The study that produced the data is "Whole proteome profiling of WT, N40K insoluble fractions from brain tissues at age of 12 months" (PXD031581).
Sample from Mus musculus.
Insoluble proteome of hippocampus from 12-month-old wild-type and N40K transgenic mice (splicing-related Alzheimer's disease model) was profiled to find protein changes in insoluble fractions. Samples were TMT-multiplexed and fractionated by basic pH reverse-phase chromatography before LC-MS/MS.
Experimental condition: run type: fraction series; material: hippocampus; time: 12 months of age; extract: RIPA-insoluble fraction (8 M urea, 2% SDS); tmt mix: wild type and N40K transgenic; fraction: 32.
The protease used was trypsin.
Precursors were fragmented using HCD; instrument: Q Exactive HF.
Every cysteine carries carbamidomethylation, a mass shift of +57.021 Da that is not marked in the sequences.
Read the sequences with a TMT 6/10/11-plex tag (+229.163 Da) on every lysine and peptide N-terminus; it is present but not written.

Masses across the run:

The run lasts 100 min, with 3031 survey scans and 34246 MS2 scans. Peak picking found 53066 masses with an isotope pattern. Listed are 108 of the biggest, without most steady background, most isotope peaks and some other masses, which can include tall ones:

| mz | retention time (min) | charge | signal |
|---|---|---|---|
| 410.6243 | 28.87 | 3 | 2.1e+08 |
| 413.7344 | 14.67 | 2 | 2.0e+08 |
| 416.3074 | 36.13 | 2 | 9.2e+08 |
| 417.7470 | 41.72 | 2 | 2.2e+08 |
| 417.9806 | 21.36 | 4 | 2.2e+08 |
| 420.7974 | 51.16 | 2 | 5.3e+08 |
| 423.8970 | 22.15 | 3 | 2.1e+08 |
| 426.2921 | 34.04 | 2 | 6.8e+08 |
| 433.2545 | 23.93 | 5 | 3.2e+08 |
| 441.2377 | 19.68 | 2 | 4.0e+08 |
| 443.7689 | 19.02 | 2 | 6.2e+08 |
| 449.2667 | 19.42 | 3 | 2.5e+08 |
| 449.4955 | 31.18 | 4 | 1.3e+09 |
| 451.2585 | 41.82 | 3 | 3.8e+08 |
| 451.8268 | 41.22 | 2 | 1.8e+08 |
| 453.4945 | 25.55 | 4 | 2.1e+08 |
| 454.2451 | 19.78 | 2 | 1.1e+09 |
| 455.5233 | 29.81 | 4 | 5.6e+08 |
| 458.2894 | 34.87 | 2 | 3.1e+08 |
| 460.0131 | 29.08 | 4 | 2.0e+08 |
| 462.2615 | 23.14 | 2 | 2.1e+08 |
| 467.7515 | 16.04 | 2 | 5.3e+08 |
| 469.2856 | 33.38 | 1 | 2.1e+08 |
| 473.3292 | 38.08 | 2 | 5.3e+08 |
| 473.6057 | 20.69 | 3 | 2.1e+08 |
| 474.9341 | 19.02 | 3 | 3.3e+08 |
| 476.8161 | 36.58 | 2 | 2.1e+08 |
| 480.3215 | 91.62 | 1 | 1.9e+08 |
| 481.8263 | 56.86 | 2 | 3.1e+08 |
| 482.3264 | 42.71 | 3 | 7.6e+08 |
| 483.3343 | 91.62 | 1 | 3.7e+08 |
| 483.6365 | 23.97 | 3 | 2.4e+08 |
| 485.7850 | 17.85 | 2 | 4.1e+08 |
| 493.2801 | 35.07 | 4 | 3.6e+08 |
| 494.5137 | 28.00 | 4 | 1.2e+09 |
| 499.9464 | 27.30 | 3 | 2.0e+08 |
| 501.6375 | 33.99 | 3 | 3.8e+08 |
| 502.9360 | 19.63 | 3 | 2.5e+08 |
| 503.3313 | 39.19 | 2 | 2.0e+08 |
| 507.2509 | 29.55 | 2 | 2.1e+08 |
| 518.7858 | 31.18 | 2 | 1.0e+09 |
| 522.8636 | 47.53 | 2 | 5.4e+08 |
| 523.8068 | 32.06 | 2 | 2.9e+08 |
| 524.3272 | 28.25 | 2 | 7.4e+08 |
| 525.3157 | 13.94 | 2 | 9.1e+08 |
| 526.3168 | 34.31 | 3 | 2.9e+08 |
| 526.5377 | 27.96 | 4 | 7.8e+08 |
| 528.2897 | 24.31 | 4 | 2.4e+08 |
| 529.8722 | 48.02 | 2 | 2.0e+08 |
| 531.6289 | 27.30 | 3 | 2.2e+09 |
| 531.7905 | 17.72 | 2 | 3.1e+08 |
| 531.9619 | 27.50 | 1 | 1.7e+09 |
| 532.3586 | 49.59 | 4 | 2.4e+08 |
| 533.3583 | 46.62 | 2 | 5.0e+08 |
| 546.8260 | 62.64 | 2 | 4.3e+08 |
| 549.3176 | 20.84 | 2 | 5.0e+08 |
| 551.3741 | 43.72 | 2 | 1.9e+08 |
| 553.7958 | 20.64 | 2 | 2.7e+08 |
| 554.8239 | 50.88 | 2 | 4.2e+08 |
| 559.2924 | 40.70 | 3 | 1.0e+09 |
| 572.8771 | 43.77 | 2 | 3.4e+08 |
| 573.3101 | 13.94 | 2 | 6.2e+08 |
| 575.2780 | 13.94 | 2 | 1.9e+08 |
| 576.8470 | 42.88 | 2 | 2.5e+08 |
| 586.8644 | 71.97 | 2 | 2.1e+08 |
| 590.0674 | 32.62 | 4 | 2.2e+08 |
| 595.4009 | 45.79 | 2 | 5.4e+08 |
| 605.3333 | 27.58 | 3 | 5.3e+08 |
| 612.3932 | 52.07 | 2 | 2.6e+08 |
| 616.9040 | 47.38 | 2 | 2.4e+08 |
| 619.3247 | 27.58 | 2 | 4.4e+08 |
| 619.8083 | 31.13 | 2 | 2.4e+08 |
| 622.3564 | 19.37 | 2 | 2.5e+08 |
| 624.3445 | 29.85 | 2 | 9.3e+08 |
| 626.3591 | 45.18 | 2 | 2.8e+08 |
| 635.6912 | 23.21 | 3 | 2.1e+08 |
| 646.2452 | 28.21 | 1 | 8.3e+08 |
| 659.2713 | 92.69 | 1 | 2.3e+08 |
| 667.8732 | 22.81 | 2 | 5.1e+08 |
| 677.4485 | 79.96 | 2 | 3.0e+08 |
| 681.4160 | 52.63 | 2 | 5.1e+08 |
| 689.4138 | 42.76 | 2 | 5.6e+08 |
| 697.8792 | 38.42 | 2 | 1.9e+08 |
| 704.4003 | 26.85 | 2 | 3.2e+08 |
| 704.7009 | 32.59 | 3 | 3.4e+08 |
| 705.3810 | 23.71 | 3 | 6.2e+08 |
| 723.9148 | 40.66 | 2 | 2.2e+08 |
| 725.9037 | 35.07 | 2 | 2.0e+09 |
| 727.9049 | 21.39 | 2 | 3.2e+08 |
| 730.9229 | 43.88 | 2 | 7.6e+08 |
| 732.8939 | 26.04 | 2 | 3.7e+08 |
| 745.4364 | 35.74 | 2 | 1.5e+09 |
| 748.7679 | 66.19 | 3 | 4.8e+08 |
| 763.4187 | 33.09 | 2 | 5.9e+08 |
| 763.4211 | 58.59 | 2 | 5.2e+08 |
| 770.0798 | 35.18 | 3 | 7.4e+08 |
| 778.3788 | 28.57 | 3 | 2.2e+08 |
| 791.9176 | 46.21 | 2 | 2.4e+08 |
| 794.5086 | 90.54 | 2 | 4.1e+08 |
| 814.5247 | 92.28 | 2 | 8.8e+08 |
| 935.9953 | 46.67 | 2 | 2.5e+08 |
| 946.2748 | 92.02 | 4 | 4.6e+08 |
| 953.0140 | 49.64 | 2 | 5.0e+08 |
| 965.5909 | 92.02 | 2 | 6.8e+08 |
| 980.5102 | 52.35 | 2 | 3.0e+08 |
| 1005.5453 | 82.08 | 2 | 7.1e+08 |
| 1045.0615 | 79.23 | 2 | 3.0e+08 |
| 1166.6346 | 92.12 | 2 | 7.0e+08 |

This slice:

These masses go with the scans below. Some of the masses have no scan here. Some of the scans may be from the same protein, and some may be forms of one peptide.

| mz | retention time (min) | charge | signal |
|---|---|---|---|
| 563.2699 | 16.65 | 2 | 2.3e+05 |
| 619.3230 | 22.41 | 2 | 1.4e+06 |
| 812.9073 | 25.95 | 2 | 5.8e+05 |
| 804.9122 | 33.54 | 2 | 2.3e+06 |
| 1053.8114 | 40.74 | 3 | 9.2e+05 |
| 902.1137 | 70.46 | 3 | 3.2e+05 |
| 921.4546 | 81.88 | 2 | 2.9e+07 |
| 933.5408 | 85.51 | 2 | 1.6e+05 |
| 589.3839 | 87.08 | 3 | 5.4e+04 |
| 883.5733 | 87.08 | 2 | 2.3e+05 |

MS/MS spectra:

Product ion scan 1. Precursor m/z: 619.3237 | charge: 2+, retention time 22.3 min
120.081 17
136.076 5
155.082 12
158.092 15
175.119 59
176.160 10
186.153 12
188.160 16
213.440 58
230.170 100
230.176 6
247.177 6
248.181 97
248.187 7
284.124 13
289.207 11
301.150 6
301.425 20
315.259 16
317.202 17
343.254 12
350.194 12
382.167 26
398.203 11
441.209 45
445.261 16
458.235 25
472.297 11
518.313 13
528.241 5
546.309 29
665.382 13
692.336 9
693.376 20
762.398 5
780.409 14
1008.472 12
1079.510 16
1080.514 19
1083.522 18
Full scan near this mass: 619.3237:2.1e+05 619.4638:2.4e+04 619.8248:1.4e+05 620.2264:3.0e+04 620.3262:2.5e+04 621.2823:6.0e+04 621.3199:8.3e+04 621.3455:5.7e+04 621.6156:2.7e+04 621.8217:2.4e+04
Interpretation: SQTFSPGER 99%
Fragment annotation:
120.081 17 Imm-F
136.076 5 ?
155.082 12 ?
158.092 15 y1-NH3
175.119 59 y1
176.160 10 ?
186.153 12 ?
188.160 16 ?
213.440 58 ?
230.170 100 cleaved tag
230.176 6 ?
247.177 6 ?
248.181 97 ?
248.187 7 ?
284.124 13 int. PGE
289.207 11 a1
301.150 6 ?
301.425 20 ?
315.259 16 ?
317.202 17 b1
343.254 12 ?
350.194 12 ?
382.167 26 ?
398.203 11 ?
441.209 45 y4-NH3
445.261 16 b2
458.235 25 y4
472.297 11 ?
518.313 13 a3
528.241 5 y5-NH3
546.309 29 b3
665.382 13 a4
692.336 9 y6
693.376 20 b4
762.398 5 b5-H2O
780.409 14 b5
1008.472 12 ?
1079.510 16 ?
1080.514 19 ?
1083.522 18 ?

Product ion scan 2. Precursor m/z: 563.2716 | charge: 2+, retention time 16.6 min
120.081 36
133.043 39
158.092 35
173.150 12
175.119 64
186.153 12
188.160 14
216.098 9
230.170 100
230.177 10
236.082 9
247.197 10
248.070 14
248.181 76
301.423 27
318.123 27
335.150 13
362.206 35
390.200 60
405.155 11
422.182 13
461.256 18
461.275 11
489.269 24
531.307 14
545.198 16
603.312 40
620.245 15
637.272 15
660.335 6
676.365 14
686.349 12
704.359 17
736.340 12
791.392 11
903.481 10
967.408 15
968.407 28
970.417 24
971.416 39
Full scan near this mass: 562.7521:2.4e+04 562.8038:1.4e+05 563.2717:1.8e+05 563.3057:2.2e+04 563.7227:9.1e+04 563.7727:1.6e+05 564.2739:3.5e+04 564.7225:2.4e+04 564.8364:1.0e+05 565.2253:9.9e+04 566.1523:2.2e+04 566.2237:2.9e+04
Interpretation: CVNTSCR 99%
Fragment annotation:
120.081 36 ?
133.043 39 Imm-C(cam)
158.092 35 y1-NH3
173.150 12 ?
175.119 64 y1
186.153 12 ?
188.160 14 ?
216.098 9 int. NT
230.170 100 cleaved tag
230.177 10 ?
236.082 9 ?
247.197 10 ?
248.070 14 int. SC
248.181 76 ?
301.423 27 ?
318.123 27 y2-NH3
335.150 13 y2
362.206 35 a1
390.200 60 b1
405.155 11 y3-NH3
422.182 13 y3
461.256 18 ?
461.275 11 a2
489.269 24 b2
531.307 14 ?
545.198 16 ?
603.312 40 b3
620.245 15 y5-NH3
637.272 15 y5
660.335 6 ?
676.365 14 a4
686.349 12 b4-H2O
704.359 17 b4
736.340 12 y6
791.392 11 b5
903.481 10 ?
967.408 15 ?
968.407 28 ?
970.417 24 ?
971.416 39 ?

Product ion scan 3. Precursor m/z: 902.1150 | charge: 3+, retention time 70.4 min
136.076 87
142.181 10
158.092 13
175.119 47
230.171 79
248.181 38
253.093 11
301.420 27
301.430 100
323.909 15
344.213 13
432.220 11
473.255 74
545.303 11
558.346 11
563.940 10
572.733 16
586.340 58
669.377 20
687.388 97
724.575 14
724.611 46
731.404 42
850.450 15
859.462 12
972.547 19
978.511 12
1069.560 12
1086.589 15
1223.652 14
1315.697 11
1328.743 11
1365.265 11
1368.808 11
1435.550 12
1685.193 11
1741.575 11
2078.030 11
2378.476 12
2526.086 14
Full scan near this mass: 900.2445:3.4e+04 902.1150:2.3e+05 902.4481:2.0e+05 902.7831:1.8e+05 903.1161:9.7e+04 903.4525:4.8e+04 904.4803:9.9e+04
Interpretation: NELTYQMEQDHNLQSVLQER 99%
Fragment annotation:
136.076 87 Imm-Y
142.181 10 ?
158.092 13 y1-NH3
175.119 47 y1
230.171 79 cleaved tag
248.181 38 ?
253.093 11 int. DH
301.420 27 ?
301.430 100 ?
323.909 15 ?
344.213 13 b1
432.220 11 y3
473.255 74 b2
545.303 11 y4
558.346 11 a3
563.940 10 ?
572.733 16 ?
586.340 58 b3
669.377 20 b4-H2O
687.388 97 b4
724.575 14 ?
724.611 46 ?
731.404 42 y6
850.450 15 b5
859.462 12 y7
972.547 19 y8
978.511 12 b6
1069.560 12 y9-NH3
1086.589 15 y9
1223.652 14 y10
1315.697 11 ?
1328.743 11 ?
1365.265 11 ?
1368.808 11 ?
1435.550 12 ?
1685.193 11 ?
1741.575 11 ?
2078.030 11 ?
2378.476 12 ?
2526.086 14 ?

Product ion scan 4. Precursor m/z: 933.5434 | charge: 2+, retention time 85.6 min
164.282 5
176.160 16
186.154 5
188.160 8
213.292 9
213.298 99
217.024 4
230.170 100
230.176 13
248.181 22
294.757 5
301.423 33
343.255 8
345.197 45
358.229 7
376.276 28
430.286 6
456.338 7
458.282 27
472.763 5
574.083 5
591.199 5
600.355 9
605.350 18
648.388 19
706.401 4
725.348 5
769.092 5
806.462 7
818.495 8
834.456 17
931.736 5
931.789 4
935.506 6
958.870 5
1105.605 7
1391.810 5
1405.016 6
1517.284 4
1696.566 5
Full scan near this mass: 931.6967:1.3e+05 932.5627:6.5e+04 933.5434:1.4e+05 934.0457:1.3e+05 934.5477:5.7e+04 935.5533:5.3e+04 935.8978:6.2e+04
Interpretation: N(deam)LFTQTLGLGSQK 99%
Fragment annotation:
164.282 5 ?
176.160 16 ?
186.154 5 ?
188.160 8 ?
213.292 9 ?
213.298 99 ?
217.024 4 ?
230.170 100 cleaved tag
230.176 13 ?
248.181 22 ?
294.757 5 ?
301.423 33 ?
343.255 8 ?
345.197 45 b1
358.229 7 ?
376.276 28 y1
430.286 6 a2
456.338 7 ?
458.282 27 b2
472.763 5 ?
574.083 5 ?
591.199 5 ?
600.355 9 ?
605.350 18 b3
648.388 19 y4
706.401 4 b4
725.348 5 ?
769.092 5 ?
806.462 7 a5
818.495 8 y6
834.456 17 b5
931.736 5 ?
931.789 4 ?
935.506 6 b6
958.870 5 ?
1105.605 7 b8
1391.810 5 ?
1405.016 6 ?
1517.284 4 ?
1696.566 5 ?

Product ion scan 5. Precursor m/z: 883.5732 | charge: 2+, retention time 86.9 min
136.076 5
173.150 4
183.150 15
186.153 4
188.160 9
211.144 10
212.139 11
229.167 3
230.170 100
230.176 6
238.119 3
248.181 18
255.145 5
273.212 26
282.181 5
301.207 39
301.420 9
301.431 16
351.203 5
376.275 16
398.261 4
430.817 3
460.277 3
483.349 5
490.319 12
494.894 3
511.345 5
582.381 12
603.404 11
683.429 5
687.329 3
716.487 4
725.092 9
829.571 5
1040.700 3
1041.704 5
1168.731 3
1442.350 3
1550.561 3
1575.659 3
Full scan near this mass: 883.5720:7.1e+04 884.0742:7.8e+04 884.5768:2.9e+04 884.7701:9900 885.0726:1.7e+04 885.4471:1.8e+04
Interpretation: APLATPRLLINK picked at isotope +1 90%
Fragment annotation:
136.076 5 ?
173.150 4 ?
183.150 15 ?
186.153 4 ?
188.160 9 ?
211.144 10 ?
212.139 11 ?
229.167 3 ?
230.170 100 cleaved tag
230.176 6 ?
238.119 3 ?
248.181 18 ?
255.145 5 ?
273.212 26 a1
282.181 5 int. PLA
301.207 39 b1
301.420 9 ?
301.431 16 ?
351.203 5 ?
376.275 16 y1
398.261 4 b2
430.817 3 ?
460.277 3 b7-NH3++
483.349 5 a3
490.319 12 y2
494.894 3 ?
511.345 5 b3
582.381 12 b4
603.404 11 y3
683.429 5 b5
687.329 3 ?
716.487 4 y4
725.092 9 ?
829.571 5 y5
1040.700 3 ?
1041.704 5 ?
1168.731 3 ?
1442.350 3 ?
1550.561 3 ?
1575.659 3 ?

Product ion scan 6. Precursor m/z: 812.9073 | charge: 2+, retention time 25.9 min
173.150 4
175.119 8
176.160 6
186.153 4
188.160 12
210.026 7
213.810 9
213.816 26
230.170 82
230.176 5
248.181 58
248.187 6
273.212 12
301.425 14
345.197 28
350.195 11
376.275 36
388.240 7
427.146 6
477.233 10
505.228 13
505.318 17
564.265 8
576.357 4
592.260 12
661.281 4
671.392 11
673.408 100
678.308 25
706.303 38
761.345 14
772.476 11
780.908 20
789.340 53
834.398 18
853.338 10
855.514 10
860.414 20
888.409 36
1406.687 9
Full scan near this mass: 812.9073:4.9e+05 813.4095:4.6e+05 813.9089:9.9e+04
Interpretation: DCSNM(ox)VPAEK 99%
Fragment annotation:
173.150 4 ?
175.119 8 ?
176.160 6 ?
186.153 4 ?
188.160 12 ?
210.026 7 ?
213.810 9 ?
213.816 26 ?
230.170 82 cleaved tag
230.176 5 ?
248.181 58 ?
248.187 6 ?
273.212 12 ?
301.425 14 ?
345.197 28 b1
350.195 11 ?
376.275 36 y1
388.240 7 ?
427.146 6 ?
477.233 10 a2
505.228 13 b2
505.318 17 y2
564.265 8 a3
576.357 4 y3
592.260 12 b3
661.281 4 ?
671.392 11 ?
673.408 100 y4
678.308 25 a4
706.303 38 b4
761.345 14 ?
772.476 11 y5
780.908 20 precursor-CH4SO++
789.340 53 b5-CH4SO
834.398 18 ?
853.338 10 b5
855.514 10 y6-CH4SO
860.414 20 ?
888.409 36 b6-CH4SO
1406.687 9 ?

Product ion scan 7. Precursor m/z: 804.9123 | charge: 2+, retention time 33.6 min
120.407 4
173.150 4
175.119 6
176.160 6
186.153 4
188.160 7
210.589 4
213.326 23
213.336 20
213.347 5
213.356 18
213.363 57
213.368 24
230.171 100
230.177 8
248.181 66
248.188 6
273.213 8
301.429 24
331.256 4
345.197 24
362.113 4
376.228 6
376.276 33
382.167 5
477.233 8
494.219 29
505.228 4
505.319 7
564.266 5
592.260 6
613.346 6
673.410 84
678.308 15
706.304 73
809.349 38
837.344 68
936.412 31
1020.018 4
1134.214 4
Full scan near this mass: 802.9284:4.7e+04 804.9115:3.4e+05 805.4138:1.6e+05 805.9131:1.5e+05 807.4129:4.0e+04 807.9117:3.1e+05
Against scan 6, the neutral mass is about 15.99 Da lighter. The peaks in common include that scan's b1, b2, b3, b4, y1, y2 and y4. Moved by the same mass: scan 6's b5 to 837.344.
Interpretation: DCSNMVPAEK 99%
Fragment annotation:
120.407 4 ?
173.150 4 ?
175.119 6 ?
176.160 6 ?
186.153 4 ?
188.160 7 ?
210.589 4 ?
213.326 23 ?
213.336 20 ?
213.347 5 ?
213.356 18 ?
213.363 57 ?
213.368 24 ?
230.171 100 cleaved tag
230.177 8 ?
248.181 66 ?
248.188 6 ?
273.213 8 ?
301.429 24 ?
331.256 4 ?
345.197 24 b1
362.113 4 int. CSN
376.228 6 ?
376.276 33 y1
382.167 5 ?
477.233 8 a2
494.219 29 ?
505.228 4 b2
505.319 7 y2
564.266 5 a3
592.260 6 b3
613.346 6 ?
673.410 84 y4
678.308 15 a4
706.304 73 b4
809.349 38 a5
837.344 68 b5
936.412 31 b6
1020.018 4 ?
1134.214 4 ?

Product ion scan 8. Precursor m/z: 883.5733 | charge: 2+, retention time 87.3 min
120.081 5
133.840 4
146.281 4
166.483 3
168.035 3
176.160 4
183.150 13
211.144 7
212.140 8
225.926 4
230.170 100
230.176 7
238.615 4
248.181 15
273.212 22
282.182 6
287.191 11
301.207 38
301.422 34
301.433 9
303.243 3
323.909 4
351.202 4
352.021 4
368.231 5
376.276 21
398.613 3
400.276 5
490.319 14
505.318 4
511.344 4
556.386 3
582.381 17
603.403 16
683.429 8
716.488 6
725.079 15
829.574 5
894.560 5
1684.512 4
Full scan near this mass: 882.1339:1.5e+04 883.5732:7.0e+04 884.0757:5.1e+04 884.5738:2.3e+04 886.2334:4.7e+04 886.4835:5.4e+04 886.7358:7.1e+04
Interpretation: APLATPRLLINK picked at isotope +1 90%
Fragment annotation:
120.081 5 ?
133.840 4 ?
146.281 4 ?
166.483 3 ?
168.035 3 ?
176.160 4 ?
183.150 13 ?
211.144 7 ?
212.140 8 ?
225.926 4 ?
230.170 100 cleaved tag
230.176 7 ?
238.615 4 ?
248.181 15 ?
273.212 22 a1
282.182 6 int. PLA
287.191 11 ?
301.207 38 b1
301.422 34 ?
301.433 9 ?
303.243 3 ?
323.909 4 ?
351.202 4 ?
352.021 4 ?
368.231 5 ?
376.276 21 y1
398.613 3 ?
400.276 5 ?
490.319 14 y2
505.318 4 ?
511.344 4 b3
556.386 3 ?
582.381 17 b4
603.403 16 y3
683.429 8 b5
716.488 6 y4
725.079 15 ?
829.574 5 y5
894.560 5 ?
1684.512 4 ?

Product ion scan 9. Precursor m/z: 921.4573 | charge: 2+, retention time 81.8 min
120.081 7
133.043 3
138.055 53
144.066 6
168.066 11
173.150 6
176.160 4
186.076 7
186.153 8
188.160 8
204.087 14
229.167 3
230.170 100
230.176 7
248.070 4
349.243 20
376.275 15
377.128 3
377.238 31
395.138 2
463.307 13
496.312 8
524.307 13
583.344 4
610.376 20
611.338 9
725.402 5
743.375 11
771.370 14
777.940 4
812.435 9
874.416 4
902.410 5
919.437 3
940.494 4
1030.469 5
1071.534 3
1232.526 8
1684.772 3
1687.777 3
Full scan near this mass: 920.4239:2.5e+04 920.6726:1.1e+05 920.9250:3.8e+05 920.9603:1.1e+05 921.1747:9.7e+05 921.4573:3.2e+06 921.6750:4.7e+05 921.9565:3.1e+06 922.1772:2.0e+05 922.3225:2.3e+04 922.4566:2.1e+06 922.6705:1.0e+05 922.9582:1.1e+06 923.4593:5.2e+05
Interpretation: FFSCMQSDFSK 99%
Fragment annotation:
120.081 7 Imm-F
133.043 3 Imm-C(cam)
138.055 53 ?
144.066 6 ?
168.066 11 ?
173.150 6 ?
176.160 4 ?
186.076 7 ?
186.153 8 ?
188.160 8 ?
204.087 14 ?
229.167 3 ?
230.170 100 cleaved tag
230.176 7 ?
248.070 4 int. SC
349.243 20 a1
376.275 15 y1
377.128 3 int. FSC-H2O
377.238 31 b1
395.138 2 int. FSC
463.307 13 y2
496.312 8 a2
524.307 13 b2
583.344 4 a3
610.376 20 y3
611.338 9 b3
725.402 5 y4
743.375 11 a4
771.370 14 b4
777.940 4 ?
812.435 9 y5
874.416 4 a5
902.410 5 b5
919.437 3 ?
940.494 4 y6
1030.469 5 b6
1071.534 3 y7
1232.526 8 b8
1684.772 3 ?
1687.777 3 ?

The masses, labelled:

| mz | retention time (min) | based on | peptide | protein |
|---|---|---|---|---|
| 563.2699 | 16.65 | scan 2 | CVNTSCR | Sirt2 |
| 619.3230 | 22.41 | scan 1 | SQTFSPGER | Wwc2 |
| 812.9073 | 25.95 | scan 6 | DCSNM(ox)VPAEK | Acot11 |
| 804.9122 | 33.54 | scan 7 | DCSNMVPAEK | Acot11 |
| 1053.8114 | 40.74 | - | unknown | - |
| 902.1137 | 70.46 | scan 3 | NELTYQMEQDHNLQSVLQER | Dhx9 |
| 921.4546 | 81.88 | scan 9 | FFSCMQSDFSK | Sirt2 |
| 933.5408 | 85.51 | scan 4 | N(deam)LFTQTLGLGSQK | Sirt2 |
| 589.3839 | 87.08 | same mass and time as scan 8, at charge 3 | APLATPRLLINK picked at isotope +1 | Sirt2 |
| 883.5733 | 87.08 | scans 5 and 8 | APLATPRLLINK picked at isotope +1 | Sirt2 |

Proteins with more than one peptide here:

- Scans 2, 4, 5, 8 and 9: 4 peptides of NAD-dependent protein deacetylase sirtuin-2 (Sirt2, Q8VDQ8). These scans cover residues 43-55, 195-201, 243-253 and 276-287 of its 389 residues.